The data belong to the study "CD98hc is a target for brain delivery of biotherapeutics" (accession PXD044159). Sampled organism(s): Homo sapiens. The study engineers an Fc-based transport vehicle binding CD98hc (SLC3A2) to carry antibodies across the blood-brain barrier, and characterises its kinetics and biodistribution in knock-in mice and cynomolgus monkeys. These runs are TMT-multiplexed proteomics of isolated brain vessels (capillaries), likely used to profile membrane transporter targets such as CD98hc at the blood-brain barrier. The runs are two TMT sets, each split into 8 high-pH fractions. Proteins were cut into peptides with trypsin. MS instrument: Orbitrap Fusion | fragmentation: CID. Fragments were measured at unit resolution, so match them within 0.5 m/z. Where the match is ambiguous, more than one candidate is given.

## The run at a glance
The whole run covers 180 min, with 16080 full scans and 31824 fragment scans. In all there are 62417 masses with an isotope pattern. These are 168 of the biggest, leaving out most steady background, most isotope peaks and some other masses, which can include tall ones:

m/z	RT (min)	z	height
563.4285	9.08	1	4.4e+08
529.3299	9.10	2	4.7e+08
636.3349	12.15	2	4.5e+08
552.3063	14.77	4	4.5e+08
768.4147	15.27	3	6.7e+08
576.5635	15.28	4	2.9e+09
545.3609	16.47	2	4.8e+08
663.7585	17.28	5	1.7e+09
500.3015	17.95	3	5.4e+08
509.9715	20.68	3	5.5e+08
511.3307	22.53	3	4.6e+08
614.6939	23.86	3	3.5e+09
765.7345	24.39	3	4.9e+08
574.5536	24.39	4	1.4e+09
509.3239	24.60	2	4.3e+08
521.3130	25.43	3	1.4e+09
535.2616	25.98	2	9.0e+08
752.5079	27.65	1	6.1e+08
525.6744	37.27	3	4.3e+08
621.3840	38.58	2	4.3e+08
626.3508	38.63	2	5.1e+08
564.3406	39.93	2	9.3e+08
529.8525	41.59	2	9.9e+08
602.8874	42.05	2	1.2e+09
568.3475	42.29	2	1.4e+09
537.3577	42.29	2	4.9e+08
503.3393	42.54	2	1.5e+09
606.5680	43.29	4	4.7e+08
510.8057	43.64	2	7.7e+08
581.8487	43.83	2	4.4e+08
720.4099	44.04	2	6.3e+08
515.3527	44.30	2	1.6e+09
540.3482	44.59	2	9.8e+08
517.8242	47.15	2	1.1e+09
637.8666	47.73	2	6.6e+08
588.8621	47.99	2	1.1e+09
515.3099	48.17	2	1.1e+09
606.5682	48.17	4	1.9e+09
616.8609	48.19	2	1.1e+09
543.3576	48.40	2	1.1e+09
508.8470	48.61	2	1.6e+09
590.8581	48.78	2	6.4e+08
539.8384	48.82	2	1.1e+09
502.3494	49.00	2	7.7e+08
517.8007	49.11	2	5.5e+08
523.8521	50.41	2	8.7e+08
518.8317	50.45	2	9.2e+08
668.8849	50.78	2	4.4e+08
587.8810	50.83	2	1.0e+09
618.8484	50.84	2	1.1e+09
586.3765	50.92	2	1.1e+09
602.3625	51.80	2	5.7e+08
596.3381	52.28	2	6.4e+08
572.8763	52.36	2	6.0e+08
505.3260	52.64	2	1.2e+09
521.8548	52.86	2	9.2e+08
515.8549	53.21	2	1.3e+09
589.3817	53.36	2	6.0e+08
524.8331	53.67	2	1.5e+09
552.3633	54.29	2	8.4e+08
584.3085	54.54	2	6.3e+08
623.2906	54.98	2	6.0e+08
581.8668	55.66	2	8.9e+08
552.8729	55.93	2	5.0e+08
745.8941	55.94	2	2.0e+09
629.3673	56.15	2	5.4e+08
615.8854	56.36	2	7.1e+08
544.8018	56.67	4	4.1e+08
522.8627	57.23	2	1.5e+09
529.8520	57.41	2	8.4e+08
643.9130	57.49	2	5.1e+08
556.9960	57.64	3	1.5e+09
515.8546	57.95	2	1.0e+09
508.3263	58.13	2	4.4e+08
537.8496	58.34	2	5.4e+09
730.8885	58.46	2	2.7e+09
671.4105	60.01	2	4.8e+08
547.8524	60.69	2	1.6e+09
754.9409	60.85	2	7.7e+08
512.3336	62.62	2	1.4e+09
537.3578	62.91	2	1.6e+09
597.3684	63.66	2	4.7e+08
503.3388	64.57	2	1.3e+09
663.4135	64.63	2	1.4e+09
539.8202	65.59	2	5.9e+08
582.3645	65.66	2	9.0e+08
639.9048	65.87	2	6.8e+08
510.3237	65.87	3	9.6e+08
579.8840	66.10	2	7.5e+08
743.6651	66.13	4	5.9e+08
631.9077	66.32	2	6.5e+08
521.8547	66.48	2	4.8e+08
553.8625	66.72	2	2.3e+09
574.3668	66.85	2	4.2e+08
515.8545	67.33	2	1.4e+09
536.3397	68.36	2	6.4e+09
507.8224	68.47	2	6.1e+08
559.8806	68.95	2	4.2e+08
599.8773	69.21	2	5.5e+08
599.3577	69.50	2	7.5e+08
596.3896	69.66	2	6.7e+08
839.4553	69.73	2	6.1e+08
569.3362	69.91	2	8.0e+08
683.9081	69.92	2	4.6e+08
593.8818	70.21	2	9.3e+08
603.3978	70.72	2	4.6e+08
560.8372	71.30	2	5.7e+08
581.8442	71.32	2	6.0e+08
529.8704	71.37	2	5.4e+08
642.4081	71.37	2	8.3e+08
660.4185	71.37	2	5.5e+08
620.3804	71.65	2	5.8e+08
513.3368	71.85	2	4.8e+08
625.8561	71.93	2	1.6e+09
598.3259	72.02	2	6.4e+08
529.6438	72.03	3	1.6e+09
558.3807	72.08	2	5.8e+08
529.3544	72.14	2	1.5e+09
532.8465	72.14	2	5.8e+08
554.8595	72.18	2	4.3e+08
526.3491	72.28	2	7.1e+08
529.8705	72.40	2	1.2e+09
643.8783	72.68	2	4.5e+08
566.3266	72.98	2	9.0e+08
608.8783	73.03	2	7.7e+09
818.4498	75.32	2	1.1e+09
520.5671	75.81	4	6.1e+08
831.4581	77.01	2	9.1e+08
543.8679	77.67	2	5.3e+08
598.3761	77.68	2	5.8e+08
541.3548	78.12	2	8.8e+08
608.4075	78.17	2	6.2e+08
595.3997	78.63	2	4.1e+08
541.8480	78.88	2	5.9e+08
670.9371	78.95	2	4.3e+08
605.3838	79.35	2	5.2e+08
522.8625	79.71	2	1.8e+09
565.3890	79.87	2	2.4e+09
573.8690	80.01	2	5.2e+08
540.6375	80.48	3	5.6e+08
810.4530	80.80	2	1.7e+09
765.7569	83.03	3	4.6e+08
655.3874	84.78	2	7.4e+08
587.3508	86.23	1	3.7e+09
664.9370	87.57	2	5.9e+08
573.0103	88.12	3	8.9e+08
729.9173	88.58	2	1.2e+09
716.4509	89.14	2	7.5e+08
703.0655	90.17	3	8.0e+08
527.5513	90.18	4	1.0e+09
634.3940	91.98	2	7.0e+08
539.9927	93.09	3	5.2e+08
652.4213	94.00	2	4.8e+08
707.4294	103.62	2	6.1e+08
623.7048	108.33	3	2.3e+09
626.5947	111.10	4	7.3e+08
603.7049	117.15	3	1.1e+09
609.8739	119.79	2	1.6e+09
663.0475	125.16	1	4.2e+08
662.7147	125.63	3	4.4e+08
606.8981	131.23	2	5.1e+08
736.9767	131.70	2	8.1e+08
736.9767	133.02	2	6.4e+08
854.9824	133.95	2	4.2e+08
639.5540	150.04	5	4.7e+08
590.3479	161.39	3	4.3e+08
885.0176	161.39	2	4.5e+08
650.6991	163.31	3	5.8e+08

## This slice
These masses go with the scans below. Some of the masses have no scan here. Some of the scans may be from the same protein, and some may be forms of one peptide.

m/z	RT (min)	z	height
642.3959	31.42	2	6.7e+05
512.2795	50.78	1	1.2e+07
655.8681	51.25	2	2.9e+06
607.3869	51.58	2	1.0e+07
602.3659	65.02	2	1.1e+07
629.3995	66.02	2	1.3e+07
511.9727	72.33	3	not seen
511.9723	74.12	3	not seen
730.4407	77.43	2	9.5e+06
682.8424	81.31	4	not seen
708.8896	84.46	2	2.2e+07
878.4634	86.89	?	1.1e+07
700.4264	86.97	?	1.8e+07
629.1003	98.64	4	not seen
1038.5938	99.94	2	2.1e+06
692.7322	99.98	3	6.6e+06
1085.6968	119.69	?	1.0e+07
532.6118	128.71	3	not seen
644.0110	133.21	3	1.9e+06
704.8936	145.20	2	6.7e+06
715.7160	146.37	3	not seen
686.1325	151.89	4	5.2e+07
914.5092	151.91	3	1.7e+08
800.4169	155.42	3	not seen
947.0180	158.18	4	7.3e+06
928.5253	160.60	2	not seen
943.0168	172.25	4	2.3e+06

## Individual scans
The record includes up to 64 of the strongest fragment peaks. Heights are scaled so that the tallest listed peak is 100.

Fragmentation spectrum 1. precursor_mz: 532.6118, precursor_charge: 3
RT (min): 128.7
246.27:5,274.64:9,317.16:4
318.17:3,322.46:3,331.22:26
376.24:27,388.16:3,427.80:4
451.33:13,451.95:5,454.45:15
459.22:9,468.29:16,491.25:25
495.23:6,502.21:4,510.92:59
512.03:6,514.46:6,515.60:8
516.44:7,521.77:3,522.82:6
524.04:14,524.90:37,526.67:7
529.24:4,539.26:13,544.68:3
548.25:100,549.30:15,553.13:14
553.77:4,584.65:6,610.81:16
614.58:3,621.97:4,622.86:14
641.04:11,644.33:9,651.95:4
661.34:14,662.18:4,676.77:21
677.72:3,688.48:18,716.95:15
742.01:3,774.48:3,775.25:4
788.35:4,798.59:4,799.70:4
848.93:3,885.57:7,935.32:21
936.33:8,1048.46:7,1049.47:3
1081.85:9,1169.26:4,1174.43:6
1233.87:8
Annotated peaks: y1 = 376.24, y2 = 491.25, y2(2+) = 246.27, y3 = 548.25, y3(2+) = 274.64, y4 = 661.34, y4(2+) = 331.22, y5 = 774.48, y8(2+) = 622.86, y9(2+) = 688.48, y10(2+) = 716.95, b7 = 935.32, b7(2+) = 468.29, b8 = 1048.46, b8(2+) = 524.90, b9(2+) = 553.13, b10(2+) = 610.81, y4-NH3 = 644.33, b8-H2O(2+) = 515.60, b7-H2O(2+) or y9(3+) = 459.22, y3+i = 549.30, y4+i = 662.18, b7+i = 936.33, b8+i = 1049.47
Rank 1: YGMWHFLLGDK[TMT6plex] (99%)
From: NADH dehydrogenase [ubiquinone] 1 alpha subcomplex subunit 10, mitochondrial (NDUFA10, O95299)

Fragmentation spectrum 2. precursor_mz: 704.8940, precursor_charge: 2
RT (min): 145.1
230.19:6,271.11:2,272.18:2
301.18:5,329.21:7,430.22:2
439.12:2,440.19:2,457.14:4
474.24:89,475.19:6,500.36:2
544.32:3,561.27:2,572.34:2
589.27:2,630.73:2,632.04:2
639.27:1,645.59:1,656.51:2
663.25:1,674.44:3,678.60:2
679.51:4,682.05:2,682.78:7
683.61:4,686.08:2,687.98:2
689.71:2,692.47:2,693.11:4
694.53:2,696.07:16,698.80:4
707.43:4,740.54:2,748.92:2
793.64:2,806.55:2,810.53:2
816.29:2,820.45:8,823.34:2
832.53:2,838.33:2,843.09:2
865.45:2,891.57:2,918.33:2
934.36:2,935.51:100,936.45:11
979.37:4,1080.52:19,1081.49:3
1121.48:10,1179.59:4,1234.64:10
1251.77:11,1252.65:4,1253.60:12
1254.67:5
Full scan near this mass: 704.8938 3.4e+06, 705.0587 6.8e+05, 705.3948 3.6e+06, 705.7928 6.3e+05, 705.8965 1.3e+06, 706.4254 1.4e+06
Annotated peaks: y3 = 474.24, y6 = 865.45, y7 = 979.37, y8 = 1080.52, b1 = 329.21, b3 = 544.32, b4 = 707.43, b5 = 820.45, b6 = 935.51, b7 = 1121.48, b8 = 1234.64, y3-NH3 = 457.14, y4-NH3 = 572.34, a1 = 301.18, precursor-H2O(2+) = 696.07, y3+i = 475.19, b6+i = 936.45, y8+i = 1081.49
Rank 1: [TMT6plex]-VTNYLDWIR (99%)
From: Tissue-type plasminogen activator (PLAT, P00750)

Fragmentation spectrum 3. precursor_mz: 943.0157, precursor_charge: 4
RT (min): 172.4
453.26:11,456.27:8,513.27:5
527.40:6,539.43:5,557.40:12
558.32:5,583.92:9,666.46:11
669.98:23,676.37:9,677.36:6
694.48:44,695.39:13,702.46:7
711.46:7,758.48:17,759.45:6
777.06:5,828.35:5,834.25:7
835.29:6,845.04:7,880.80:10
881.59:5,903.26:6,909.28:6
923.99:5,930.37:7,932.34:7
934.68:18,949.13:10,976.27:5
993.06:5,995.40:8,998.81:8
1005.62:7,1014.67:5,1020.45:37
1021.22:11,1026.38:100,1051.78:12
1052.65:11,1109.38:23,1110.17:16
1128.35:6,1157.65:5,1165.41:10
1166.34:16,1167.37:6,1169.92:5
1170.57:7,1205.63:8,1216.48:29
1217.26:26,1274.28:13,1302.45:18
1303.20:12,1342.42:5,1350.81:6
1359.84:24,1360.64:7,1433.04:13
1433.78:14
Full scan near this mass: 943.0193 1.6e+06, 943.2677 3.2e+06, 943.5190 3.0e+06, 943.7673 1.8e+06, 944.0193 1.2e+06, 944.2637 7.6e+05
Annotated peaks: y7 = 758.48, y14(2+) = 880.80, y17(2+) = 1051.78, y18(2+) = 1109.38, y20(2+) = 1216.48, y22(2+) = 1302.45, y24(2+) = 1433.04, b2 = 456.27, b3 = 557.40, b4 = 694.48, b6(2+) = 453.26, b8(2+) = 583.92, b10(2+) = 669.98, b12(2+) = 777.06, b15(2+) = 949.13, b16(2+) = 1005.62, b3-H2O = 539.43, b4-H2O = 676.37, b9-H2O = 1205.63, a4 = 666.46, b3+i = 558.32, b4+i = 695.39, y7+i = 759.45
Rank 1: [TMT6plex]-IITHPNFNGN[Deamidated]TLDNDIMLIK[TMT6plex]LSSPATLNSR (50%) / [TMT6plex]-IITHPNFN[Deamidated]GNTLDNDIMLIK[TMT6plex]LSSPATLNSR (45%)
The doubt is over which residue is modified.
From: Trypsin (P00761, Sus scrofa), a common contaminant

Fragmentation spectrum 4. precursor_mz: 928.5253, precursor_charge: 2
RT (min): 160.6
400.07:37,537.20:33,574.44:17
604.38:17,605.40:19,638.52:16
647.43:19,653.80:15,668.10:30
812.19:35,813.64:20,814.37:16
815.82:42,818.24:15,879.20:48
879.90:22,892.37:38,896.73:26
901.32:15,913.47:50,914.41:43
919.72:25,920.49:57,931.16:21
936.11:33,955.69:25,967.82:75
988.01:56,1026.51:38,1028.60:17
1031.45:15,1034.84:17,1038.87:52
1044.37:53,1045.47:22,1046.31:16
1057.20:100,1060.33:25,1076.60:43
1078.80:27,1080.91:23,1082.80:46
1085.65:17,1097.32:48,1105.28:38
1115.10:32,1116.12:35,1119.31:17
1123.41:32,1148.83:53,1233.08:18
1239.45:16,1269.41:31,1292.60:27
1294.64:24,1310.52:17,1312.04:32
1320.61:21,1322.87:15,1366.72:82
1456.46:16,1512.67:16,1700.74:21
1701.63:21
Annotated peaks: y4 = 812.19, b5 = 818.24, b6 = 931.16, b7 = 1044.37, b9 = 1320.61, b7-H2O = 1026.51, a9 = 1292.60, b7+i = 1045.47
Rank 1: [TMT6plex]-FNPTELIIYC[Carbamidomethyl]K[TMT6plex] (85%)
From: Myotubularin-related protein 10 (MTMR10, Q9NXD2)

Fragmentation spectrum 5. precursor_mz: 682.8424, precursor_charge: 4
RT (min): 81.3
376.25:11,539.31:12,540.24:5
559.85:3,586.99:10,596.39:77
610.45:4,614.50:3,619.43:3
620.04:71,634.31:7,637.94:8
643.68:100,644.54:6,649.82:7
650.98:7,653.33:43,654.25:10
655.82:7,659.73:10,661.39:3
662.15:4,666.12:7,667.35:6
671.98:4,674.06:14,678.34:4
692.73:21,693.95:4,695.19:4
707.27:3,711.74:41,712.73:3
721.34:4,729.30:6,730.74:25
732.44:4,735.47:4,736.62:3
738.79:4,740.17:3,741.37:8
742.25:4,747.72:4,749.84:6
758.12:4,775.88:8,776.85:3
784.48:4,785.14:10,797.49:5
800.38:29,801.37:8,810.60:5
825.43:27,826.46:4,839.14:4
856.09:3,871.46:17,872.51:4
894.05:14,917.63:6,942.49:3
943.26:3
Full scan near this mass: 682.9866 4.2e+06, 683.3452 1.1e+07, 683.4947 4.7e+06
Annotated peaks: none made
Rank 1: no peptide assigned

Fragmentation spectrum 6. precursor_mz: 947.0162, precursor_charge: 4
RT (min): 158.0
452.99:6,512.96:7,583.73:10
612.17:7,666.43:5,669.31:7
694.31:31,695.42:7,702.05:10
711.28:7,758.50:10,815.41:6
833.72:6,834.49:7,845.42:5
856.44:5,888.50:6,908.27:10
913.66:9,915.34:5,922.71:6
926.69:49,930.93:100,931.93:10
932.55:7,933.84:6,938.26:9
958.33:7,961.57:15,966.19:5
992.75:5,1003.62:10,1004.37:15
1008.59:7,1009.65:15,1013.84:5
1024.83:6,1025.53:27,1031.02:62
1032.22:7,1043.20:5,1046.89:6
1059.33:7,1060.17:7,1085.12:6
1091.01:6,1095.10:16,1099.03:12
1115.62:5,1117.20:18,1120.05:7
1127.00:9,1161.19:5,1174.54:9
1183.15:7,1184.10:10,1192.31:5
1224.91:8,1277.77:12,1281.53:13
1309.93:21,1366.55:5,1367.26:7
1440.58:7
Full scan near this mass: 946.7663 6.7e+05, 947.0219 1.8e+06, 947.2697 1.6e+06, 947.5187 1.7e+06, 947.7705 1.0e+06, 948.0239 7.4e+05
Annotated peaks: y7 = 758.50, y8 = 845.42, y9 = 932.55, y11(2+) = 702.05, y18(2+) = 1117.20, y21(2+) = 1281.53, y22(2+) = 1309.93, y26(3+) = 1031.02, b4 = 694.31, b8(2+) = 583.73, b23(3+) = 1009.65, b4+i = 695.42
Rank 1: [TMT6plex]-IITHPNFNGNTLDNDIM[Oxidation]LIK[TMT6plex]LSSPATLNSR with an M+1 precursor (45%) / [TMT6plex]-IITHPNFNGNTLDN[Deamidated]DIM[Oxidation]LIK[TMT6plex]LSSPATLNSR (20%) / [TMT6plex]-IITHPNFNGN[Deamidated]TLDNDIM[Oxidation]LIK[TMT6plex]LSSPATLNSR (10%) / [TMT6plex]-IITHPNFN[Deamidated]GNTLDNDIM[Oxidation]LIK[TMT6plex]LSSPATLNSR (10%)
From: Trypsin (P00761, Sus scrofa), a common contaminant

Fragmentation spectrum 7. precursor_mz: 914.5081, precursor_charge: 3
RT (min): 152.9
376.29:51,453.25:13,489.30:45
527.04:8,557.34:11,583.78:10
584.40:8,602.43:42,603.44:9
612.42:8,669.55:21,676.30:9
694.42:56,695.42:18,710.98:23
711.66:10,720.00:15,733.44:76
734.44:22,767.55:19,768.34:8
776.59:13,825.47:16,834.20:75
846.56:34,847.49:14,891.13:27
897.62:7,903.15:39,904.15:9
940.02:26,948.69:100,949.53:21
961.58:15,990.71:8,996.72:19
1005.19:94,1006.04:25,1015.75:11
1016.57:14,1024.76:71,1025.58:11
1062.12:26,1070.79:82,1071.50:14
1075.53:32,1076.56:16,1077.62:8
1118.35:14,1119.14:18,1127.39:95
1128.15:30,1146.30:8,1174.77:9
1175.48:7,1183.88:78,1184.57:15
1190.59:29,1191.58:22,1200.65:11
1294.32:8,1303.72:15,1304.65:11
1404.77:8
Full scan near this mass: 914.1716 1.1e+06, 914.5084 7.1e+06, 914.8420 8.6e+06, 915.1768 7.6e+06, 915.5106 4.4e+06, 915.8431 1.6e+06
Annotated peaks: y1 = 376.29, y2 = 489.30, y3 = 602.43, y4 = 733.44, y5 = 846.56, y6 = 961.58, y7 = 1075.53, y8 = 1190.59, y9 = 1303.72, y10 = 1404.77, y16(2+) = 1024.76, b3 = 557.34, b4 = 694.42, b6(2+) = 453.25, b7(2+) = 527.04, b8(2+) = 583.78, b9(2+) = 612.42, b10(2+) = 669.55, b11(2+) = 720.00, b12(2+) = 776.59, b13(2+) = 834.20, b14(2+) = 891.13, b15(2+) = 948.69, b16(2+) = 1005.19, b17(2+) = 1070.79, b18(2+) = 1127.39, b19(2+) = 1183.88, y3-H2O = 584.40, b11-H2O(2+) = 710.98, b12-H2O(2+) = 767.55, b19-H2O(2+) = 1174.77, y3+i = 603.44, b4+i = 695.42, y4+i = 734.44, y5+i = 847.49, y7+i = 1076.56, y8+i = 1191.58, y9+i = 1304.65
Rank 1: [TMT6plex]-IITHPNFNGNTLDNDIMLIK[TMT6plex] (99%)
From: Trypsin (P00761, Sus scrofa), a common contaminant

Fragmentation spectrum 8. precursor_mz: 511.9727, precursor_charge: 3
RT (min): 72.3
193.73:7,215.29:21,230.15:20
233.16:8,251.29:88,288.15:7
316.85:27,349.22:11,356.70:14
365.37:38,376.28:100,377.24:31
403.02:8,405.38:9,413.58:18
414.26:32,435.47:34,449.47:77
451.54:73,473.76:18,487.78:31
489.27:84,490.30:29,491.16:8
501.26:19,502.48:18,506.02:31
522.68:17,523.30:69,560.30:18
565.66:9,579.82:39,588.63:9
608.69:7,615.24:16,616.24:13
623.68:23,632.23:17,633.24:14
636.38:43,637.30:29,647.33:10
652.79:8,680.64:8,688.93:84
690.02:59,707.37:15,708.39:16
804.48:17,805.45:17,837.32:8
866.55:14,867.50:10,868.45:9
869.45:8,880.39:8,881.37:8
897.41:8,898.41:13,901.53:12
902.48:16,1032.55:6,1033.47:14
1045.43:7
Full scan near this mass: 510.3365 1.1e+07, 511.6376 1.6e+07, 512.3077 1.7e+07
Annotated peaks: y1 = 376.28, y2 = 489.27, y3 = 636.38, y4 = 707.37, y5 = 804.48, y5(2+) = 403.02, y6 = 901.53, y6(2+) = 451.54, y7 = 1032.55, b1(2+) = 193.73, b2 = 501.26, b2(2+) = 251.29, b3 = 632.23, b3(2+) = 316.85, b4(2+) = 365.37, b5(2+) = 413.58, b6 = 897.41, b6(2+) = 449.47, b7(2+) = 522.68, b8(2+) = 579.82, b3-NH3 = 615.24, b6-NH3 = 880.39, precursor-H2O(3+) = 506.02, y1+i = 377.24, y2+i = 490.30
Rank 1: [TMT6plex]-RDMPPAFIK[TMT6plex] with an M+1 precursor (90%)
From: Vinculin (VCL, P18206)

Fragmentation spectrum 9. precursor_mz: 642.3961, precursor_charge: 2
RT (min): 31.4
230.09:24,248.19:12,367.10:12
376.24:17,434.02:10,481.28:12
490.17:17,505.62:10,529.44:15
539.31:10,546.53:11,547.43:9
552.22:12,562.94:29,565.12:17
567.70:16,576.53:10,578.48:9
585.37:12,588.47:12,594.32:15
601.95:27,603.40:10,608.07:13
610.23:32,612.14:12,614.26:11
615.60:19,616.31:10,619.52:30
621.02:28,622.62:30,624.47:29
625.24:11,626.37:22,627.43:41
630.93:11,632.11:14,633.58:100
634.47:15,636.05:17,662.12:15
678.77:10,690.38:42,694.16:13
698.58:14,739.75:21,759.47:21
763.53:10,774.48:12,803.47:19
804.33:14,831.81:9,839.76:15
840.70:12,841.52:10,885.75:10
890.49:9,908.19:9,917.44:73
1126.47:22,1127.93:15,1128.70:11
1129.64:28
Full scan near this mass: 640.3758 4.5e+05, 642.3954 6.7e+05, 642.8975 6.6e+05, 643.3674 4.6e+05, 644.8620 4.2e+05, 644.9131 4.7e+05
Annotated peaks: y1 = 376.24, y2 = 490.17, y3 = 603.40, y4 = 690.38, y5 = 803.47, y6 = 917.44, b1 = 367.10, b2 = 481.28, b3 = 594.32, y3-H2O = 585.37, b6-H2O = 890.49, precursor-H2O(2+) = 633.58
Rank 1: [TMT6plex]-HNLSLNK[TMT6plex] (98%)
From: Forkhead box protein J2 (FOXJ2, Q9P0K8) (or a close relative)

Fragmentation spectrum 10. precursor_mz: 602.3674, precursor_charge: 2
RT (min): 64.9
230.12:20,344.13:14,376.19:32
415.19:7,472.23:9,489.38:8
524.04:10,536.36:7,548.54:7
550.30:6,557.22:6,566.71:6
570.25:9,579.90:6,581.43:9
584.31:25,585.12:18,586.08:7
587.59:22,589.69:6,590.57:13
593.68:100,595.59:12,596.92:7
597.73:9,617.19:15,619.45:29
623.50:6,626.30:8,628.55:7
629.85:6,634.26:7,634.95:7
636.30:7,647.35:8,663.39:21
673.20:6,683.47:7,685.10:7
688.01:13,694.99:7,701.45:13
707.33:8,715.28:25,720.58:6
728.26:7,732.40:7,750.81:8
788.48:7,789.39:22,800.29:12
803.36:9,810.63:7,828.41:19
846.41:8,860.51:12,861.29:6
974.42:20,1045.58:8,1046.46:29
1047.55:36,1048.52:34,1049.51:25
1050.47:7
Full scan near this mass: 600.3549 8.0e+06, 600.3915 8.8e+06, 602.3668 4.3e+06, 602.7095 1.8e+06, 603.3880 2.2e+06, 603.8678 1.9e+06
Annotated peaks: y1 = 376.19, y3 = 619.45, y4 = 732.40, y5 = 789.39, y6 = 860.51, b1 = 344.13, b2 = 415.19, b3 = 472.23, b6 = 828.41, precursor-H2O(2+) = 593.68
Rank 1: [TMT6plex]-NAGIGWK[TMT6plex] (95%)
From: Forkhead box protein J2 (FOXJ2, Q9P0K8)

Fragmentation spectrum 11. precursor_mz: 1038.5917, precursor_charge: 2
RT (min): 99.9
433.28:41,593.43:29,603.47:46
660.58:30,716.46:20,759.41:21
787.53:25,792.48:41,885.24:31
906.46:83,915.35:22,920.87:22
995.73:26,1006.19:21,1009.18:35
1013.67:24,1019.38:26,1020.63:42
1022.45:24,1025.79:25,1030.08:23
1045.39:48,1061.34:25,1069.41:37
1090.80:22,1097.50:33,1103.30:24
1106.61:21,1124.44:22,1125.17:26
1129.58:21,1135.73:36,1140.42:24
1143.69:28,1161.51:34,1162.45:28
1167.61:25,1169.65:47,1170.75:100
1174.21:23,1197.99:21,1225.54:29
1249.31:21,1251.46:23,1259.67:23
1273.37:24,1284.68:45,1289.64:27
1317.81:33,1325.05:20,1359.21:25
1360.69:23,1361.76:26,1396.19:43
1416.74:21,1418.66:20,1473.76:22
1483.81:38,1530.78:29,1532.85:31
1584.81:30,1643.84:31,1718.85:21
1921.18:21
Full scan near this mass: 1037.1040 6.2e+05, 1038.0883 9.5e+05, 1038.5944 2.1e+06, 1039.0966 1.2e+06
Annotated peaks: y2 = 433.28, y4 = 603.47, y5 = 716.46, y6 = 787.53, y10 = 1170.75, y11 = 1284.68, y13 = 1483.81, y14 = 1584.81, b3 = 593.43, b5 = 792.48, b6 = 906.46, b9 = 1161.51, b10 = 1289.64, b11 = 1360.69, b12 = 1473.76, b13 = 1530.78, b14 = 1643.84, b9+i = 1162.45
Rank 1: [TMT6plex]-VYTAQNPSAQALGLGK[TMT6plex] (99%)
From: Tissue-type plasminogen activator (PLAT, P00750)

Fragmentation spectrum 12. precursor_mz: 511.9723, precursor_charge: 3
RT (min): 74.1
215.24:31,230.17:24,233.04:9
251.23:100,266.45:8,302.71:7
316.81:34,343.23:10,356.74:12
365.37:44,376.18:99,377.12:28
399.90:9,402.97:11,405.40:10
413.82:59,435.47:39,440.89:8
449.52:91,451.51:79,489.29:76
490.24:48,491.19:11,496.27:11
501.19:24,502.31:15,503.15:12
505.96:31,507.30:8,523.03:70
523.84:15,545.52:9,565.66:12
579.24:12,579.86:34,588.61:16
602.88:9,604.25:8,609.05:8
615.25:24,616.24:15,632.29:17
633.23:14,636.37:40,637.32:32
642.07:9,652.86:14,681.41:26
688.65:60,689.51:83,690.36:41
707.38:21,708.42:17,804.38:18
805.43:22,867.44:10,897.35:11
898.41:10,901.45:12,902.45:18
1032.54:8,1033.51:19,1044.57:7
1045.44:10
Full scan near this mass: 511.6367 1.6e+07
Annotated peaks: y1 = 376.18, y2 = 489.29, y3 = 636.37, y4 = 707.38, y5 = 804.38, y5(2+) = 402.97, y6 = 901.45, y6(2+) = 451.51, y7 = 1032.54, b2 = 501.19, b2(2+) = 251.23, b3 = 632.29, b3(2+) = 316.81, b4(2+) = 365.37, b5(2+) = 413.82, b6 = 897.35, b6(2+) = 449.52, b7 = 1044.57, b7(2+) = 523.03, b8(2+) = 579.24, b3-NH3 = 615.25, a3 = 604.25, precursor-H2O(3+) = 505.96, y1+i = 377.12
Rank 1: [TMT6plex]-RDMPPAFIK[TMT6plex] with an M+1 precursor (90%)
From: Vinculin (VCL, P18206)

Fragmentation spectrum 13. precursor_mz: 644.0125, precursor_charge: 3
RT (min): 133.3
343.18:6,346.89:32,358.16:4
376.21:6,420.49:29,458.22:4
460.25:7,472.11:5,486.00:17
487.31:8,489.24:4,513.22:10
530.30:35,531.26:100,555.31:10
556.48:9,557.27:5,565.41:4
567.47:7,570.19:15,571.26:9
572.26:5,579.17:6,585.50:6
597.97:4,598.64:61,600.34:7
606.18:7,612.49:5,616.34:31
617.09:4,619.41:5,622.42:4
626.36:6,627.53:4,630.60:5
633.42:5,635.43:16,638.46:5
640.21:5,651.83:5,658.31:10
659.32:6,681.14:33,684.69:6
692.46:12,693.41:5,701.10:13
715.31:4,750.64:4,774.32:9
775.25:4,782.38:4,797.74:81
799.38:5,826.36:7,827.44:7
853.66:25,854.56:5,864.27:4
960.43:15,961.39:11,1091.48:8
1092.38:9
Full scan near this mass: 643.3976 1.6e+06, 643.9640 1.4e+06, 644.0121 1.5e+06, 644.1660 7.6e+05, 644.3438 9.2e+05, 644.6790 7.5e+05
Annotated peaks: y4 = 530.30, y6 = 774.32, y7 = 960.43, y8 = 1091.48, b1 = 343.18, b3 = 555.31, b4 = 692.46, b4(2+) = 346.89, b5(2+) = 420.49, b6(2+) = 486.00, b9(2+) = 701.10, y4-NH3 = 513.22, b4+i = 693.41, y6+i = 775.25, y7+i = 961.39
Rank 1: [TMT6plex]-IIVHFMWEDVQQR (99%)
From: Ubiquinol-cytochrome c reductase complex assembly factor 1 (UQCC1, Q9NVA1)

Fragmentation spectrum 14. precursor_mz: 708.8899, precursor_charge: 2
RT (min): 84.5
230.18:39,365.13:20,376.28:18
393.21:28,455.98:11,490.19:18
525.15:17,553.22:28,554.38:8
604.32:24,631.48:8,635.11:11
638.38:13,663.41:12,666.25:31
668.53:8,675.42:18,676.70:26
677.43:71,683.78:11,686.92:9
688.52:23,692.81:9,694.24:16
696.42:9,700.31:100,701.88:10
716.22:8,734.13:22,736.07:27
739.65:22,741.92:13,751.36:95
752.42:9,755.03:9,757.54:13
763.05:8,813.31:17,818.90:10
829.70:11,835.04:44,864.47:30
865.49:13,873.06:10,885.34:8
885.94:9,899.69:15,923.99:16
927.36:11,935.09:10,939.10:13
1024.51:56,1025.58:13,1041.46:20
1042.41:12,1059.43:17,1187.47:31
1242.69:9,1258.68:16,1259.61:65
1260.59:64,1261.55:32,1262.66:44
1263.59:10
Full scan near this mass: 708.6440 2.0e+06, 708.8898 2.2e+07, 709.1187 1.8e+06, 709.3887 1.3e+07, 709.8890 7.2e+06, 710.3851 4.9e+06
Annotated peaks: y1 = 376.28, y2 = 490.19, y3 = 604.32, y4 = 751.36, y5 = 864.47, y6 = 1024.51, b1 = 393.21, b2 = 553.22, b3 = 666.25, b4 = 813.31, b5 = 927.36, b6 = 1041.46, a1 = 365.13, a2 = 525.15, a3 = 638.38, precursor-H2O(2+) = 700.31, b2+i = 554.38, y4+i = 752.42, y5+i = 865.49, y6+i = 1025.58, b6+i = 1042.41
Rank 1: [TMT6plex]-YC[Carbamidomethyl]IFNNK[TMT6plex] (99%)
From: GTPase IMAP family member 8 (GIMAP8, Q8ND71)

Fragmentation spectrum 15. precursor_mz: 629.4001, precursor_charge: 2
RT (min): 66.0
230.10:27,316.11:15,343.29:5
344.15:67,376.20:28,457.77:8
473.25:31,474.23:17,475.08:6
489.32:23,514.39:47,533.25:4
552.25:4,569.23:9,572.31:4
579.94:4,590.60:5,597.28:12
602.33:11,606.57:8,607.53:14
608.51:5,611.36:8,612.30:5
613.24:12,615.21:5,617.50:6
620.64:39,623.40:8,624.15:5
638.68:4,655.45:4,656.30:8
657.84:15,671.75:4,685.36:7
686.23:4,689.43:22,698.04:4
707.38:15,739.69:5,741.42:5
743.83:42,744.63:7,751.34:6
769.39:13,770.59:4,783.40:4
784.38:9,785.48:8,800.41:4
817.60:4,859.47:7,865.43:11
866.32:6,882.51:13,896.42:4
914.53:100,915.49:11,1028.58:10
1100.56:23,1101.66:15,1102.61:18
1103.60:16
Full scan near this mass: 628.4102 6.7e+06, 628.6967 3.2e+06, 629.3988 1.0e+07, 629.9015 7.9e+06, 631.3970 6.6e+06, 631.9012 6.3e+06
Annotated peaks: y1 = 376.20, y2 = 489.32, y3 = 602.33, y4 = 689.43, y5 = 817.60, y6 = 914.53, y6(2+) = 457.77, b1 = 344.15, b3 = 569.23, b4 = 656.30, b5 = 769.39, b6 = 882.51, y5-NH3 = 800.41, b3-NH3 = 552.25, b5-H2O = 751.34, b6-NH3 = 865.43, a1 = 316.11, a5 = 741.42, precursor-H2O(2+) = 620.64, b5+i = 770.59, b6-NH3+i = 866.32, y6+i = 915.49
Rank 1: [TMT6plex]-NPQSILK[TMT6plex] (99%)
From: Ubiquinol-cytochrome c reductase complex assembly factor 1 (UQCC1, Q9NVA1)

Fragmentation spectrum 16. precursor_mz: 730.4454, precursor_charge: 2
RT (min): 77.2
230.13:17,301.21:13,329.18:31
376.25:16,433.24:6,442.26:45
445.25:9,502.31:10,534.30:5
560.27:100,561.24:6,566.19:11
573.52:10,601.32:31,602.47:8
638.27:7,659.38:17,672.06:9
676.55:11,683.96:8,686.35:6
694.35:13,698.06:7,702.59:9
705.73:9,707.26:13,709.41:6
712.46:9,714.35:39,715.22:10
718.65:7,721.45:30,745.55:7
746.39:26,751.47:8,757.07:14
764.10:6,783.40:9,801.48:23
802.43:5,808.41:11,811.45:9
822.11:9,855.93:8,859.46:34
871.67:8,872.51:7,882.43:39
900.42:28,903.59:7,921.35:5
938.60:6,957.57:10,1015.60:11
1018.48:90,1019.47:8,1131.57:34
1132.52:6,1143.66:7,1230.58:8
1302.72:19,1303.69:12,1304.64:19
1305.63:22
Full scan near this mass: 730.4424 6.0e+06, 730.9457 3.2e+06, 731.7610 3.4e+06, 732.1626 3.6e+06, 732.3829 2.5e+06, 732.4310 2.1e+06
Annotated peaks: y1 = 376.25, y3 = 560.27, y4 = 659.38, y5 = 746.39, y6 = 859.46, y8 = 1015.60, y10 = 1143.66, b3 = 445.25, b4 = 502.31, b5 = 601.32, b6 = 714.35, b7 = 801.48, b8 = 900.42, b7-H2O = 783.40, b8-H2O = 882.43, a6 = 686.35, precursor-H2O(2+) = 721.45, y3+i = 561.24, b5+i = 602.47, b6+i = 715.22, b7+i = 802.43
Rank 1: [TMT6plex]-SGAGVISVPSK[TMT6plex] (99%)
From: Endosome/lysosome-associated apoptosis and autophagy regulator family member 2 (ELAPOR2, A8MWY0)

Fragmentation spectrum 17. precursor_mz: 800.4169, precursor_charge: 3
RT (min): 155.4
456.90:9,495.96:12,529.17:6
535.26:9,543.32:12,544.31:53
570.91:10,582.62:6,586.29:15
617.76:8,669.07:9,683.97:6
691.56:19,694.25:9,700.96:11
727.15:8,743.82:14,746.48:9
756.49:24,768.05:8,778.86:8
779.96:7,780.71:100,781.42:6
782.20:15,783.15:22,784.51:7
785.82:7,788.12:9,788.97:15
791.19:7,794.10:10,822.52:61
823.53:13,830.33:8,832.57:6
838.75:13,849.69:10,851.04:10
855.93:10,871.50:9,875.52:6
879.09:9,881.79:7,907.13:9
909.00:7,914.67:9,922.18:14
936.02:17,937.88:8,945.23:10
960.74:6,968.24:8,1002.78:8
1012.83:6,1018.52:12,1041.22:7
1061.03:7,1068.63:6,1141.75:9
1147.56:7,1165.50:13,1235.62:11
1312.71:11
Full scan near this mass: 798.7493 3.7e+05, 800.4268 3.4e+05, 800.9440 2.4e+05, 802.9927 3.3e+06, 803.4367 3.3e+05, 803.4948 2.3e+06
Annotated peaks: y5 = 529.17, y6 = 586.29, y8 = 756.49, y9 = 871.50, y10 = 1018.52, y11 = 1165.50, y12 = 1312.71, y14(2+) = 778.86, b7(2+) = 544.31, b8(2+) = 617.76, b9(2+) = 691.56, b11(2+) = 822.52, b12(2+) = 851.04, b14(2+) = 936.02, y11-H2O = 1147.56
Rank 1: [TMT6plex]-RPVFNEDFFFDGLGPASVR (99%)
From: C2 calcium-dependent domain-containing protein 4C (C2CD4C, Q8TF44)

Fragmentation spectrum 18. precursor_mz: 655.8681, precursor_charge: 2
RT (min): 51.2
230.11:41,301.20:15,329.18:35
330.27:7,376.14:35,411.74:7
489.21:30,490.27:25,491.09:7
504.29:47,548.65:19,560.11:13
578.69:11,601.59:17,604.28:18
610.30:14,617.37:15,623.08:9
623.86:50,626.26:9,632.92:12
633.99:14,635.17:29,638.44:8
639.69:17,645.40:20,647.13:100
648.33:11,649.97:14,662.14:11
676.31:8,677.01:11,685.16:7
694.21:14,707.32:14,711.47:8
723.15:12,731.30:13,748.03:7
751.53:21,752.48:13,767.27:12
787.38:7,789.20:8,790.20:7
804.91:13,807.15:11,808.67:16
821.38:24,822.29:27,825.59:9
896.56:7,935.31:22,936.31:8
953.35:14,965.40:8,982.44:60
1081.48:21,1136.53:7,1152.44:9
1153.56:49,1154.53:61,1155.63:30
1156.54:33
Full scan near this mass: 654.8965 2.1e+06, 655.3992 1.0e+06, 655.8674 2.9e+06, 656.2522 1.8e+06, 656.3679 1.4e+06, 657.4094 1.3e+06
Annotated peaks: y1 = 376.14, y2 = 490.27, y3 = 604.28, y5 = 822.29, y5(2+) = 411.74, y6 = 982.44, b1 = 329.18, b2 = 489.21, b3 = 560.11, b4 = 707.32, b5 = 821.38, b6 = 935.31, y6-NH3 = 965.40, a1 = 301.20, precursor-H2O(2+) = 647.13, y2+i = 491.09, b6+i = 936.31
Rank 1: [TMT6plex]-VC[Carbamidomethyl]AFNNK[TMT6plex] (99%)
From: GTPase IMAP family member 8 (GIMAP8, Q8ND71)

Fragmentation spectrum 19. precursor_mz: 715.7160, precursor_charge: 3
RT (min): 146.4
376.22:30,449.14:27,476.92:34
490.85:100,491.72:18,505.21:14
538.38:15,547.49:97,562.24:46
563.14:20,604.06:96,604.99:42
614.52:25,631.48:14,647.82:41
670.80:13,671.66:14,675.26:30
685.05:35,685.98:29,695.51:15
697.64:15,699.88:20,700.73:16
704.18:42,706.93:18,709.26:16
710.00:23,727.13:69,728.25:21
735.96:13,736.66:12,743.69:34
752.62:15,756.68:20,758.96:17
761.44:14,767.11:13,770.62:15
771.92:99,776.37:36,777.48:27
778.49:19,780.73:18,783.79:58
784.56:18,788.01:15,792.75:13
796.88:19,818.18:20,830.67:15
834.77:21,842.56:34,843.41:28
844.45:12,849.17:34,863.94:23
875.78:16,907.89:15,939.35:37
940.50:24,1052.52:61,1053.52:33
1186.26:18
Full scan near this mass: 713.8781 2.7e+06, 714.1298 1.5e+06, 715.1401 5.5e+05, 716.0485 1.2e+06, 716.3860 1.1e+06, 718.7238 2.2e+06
Annotated peaks: y3 = 449.14, y4 = 562.24, y5 = 675.26, y6 = 776.37, y7 = 939.35, y8 = 1052.52, y11(2+) = 709.26, b7(2+) = 490.85, b8(2+) = 547.49, b9(2+) = 604.06, b11(2+) = 735.96, b12(2+) = 792.75, b13(2+) = 849.17, b8-H2O(2+) = 538.38, y4+i = 563.14, y7+i = 940.50, y8+i = 1053.52
Rank 1: [TMT6plex]-AQTTPDHILYTLLNC[Carbamidomethyl]R (99%)
From: Disco-interacting protein 2 homolog C (DIP2C, Q9Y2E4)

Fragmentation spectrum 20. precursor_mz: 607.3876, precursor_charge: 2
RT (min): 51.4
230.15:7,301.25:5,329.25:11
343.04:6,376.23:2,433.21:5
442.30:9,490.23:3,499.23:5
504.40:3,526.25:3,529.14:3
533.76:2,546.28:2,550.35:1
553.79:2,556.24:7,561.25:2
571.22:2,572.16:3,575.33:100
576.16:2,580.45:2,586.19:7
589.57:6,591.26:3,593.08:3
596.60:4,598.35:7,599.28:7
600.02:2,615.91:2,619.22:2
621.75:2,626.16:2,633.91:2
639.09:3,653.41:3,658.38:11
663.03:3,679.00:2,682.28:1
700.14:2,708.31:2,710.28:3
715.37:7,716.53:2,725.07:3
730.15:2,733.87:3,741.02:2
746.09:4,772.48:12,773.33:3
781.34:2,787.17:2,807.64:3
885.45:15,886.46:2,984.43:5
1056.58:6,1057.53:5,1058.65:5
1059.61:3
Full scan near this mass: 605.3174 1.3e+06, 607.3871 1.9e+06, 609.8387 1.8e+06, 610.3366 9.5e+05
Annotated peaks: y1 = 376.23, y2 = 504.40, y4 = 715.37, y5 = 772.48, y6 = 885.45, b1 = 329.25, b2 = 442.30, b3 = 499.23, b5 = 710.28, a1 = 301.25, y4+i = 716.53, y5+i = 773.33, y6+i = 886.46
Rank 1: [TMT6plex]-VLGPNQK[TMT6plex] (99%)
From: Myotubularin-related protein 10 (MTMR10, Q9NXD2)

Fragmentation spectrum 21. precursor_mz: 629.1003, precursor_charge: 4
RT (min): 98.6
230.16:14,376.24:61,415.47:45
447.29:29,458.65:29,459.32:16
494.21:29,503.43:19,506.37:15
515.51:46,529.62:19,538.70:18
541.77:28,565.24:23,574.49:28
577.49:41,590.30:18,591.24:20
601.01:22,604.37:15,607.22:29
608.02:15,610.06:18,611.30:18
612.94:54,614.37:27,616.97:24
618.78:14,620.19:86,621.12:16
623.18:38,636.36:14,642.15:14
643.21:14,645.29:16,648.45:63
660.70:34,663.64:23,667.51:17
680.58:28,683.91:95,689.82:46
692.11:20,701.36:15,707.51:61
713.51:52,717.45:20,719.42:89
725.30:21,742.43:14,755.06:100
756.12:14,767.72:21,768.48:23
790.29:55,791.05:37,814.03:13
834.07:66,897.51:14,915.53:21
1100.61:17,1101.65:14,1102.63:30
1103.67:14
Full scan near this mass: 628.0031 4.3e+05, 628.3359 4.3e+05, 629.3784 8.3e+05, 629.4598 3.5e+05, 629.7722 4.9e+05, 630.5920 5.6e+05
Annotated peaks: y1 = 376.24, y2 = 447.29, y4 = 591.24, y5 = 719.42, y8(2+) = 503.43, y11(2+) = 610.06, y12(2+) = 645.29, b11(2+) = 612.94, b12(2+) = 648.45, b13(2+) = 683.91, b15(2+) = 755.06, b16(2+) = 790.29, b17(2+) = 834.07, y5-H2O = 701.36
Rank 1: [TMT6plex]-LAQQQAAAAAAAAAAASQQGSAK[TMT6plex] (90%)
From: F-box-like/WD repeat-containing protein TBL1XR1 (TBL1XR1, Q9BZK7)

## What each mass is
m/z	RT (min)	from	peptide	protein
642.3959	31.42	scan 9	[TMT6plex]-HNLSLNK[TMT6plex]	FOXJ2 (or a close relative)
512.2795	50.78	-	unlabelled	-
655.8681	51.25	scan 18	[TMT6plex]-VC[Carbamidomethyl]AFNNK[TMT6plex]	GIMAP8
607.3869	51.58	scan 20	[TMT6plex]-VLGPNQK[TMT6plex]	MTMR10
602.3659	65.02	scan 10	[TMT6plex]-NAGIGWK[TMT6plex]	FOXJ2
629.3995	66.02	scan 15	[TMT6plex]-NPQSILK[TMT6plex]	UQCC1
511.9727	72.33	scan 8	[TMT6plex]-RDMPPAFIK[TMT6plex] with an M+1 precursor	VCL
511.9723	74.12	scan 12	[TMT6plex]-RDMPPAFIK[TMT6plex] with an M+1 precursor	VCL
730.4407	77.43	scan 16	[TMT6plex]-SGAGVISVPSK[TMT6plex]	ELAPOR2
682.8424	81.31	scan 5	unlabelled	-
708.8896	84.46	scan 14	[TMT6plex]-YC[Carbamidomethyl]IFNNK[TMT6plex]	GIMAP8
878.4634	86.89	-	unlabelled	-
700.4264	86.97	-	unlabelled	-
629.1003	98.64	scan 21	[TMT6plex]-LAQQQAAAAAAAAAAASQQGSAK[TMT6plex]	TBL1XR1
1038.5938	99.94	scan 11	[TMT6plex]-VYTAQNPSAQALGLGK[TMT6plex]	PLAT
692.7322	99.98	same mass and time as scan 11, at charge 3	[TMT6plex]-VYTAQNPSAQALGLGK[TMT6plex]	PLAT
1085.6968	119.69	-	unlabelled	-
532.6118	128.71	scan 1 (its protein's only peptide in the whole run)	YGMWHFLLGDK[TMT6plex]	NDUFA10 (rests on one peptide)
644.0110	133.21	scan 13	[TMT6plex]-IIVHFMWEDVQQR	UQCC1
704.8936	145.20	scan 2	[TMT6plex]-VTNYLDWIR	PLAT
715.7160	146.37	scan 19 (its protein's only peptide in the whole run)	[TMT6plex]-AQTTPDHILYTLLNC[Carbamidomethyl]R	DIP2C (rests on one peptide)
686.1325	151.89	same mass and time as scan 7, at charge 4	[TMT6plex]-IITHPNFNGNTLDNDIMLIK[TMT6plex]	Trypsin (P00761) of Sus scrofa, a contaminant
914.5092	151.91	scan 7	[TMT6plex]-IITHPNFNGNTLDNDIMLIK[TMT6plex]	Trypsin (P00761) of Sus scrofa, a contaminant
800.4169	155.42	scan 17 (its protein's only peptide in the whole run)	[TMT6plex]-RPVFNEDFFFDGLGPASVR	C2CD4C (rests on one peptide)
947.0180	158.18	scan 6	[TMT6plex]-IITHPNFNGNTLDNDIM[Oxidation]LIK[TMT6plex]LSSPATLNSR with an M+1 precursor (modification uncertain)	Trypsin (P00761) of Sus scrofa, a contaminant
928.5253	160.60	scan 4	[TMT6plex]-FNPTELIIYC[Carbamidomethyl]K[TMT6plex]	MTMR10
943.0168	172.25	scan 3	[TMT6plex]-IITHPNFNGN[Deamidated]TLDNDIMLIK[TMT6plex]LSSPATLNSR (site uncertain)	Trypsin (P00761) of Sus scrofa, a contaminant

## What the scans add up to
- Scans 2 and 11: 2 peptides of Tissue-type plasminogen activator (PLAT, P00750). These scans cover residues 248-263 and 549-557 of its 562 residues.
- Scans 3, 6 and 7: 2 peptides of Trypsin (P00761, Sus scrofa), a common contaminant. These scans cover residues 78-107 of its 231 residues.
- Scans 4 and 20: 2 peptides of Myotubularin-related protein 10 (MTMR10, Q9NXD2). These scans cover residues 120-126 and 129-139 of its 777 residues.
- Scans 9 and 10: 2 peptides of Forkhead box protein J2 (FOXJ2, Q9P0K8). These scans cover residues 105-111 and 116-122 of its 574 residues. 1 of the peptides could also come from a close relative.
- Scans 13 and 15: 2 peptides of Ubiquinol-cytochrome c reductase complex assembly factor 1 (UQCC1, Q9NVA1). These scans cover residues 174-186 and 282-288 of its 299 residues.
- Scans 14 and 18: 2 peptides of GTPase IMAP family member 8 (GIMAP8, Q8ND71). These scans cover residues 165-171 and 598-604 of its 665 residues.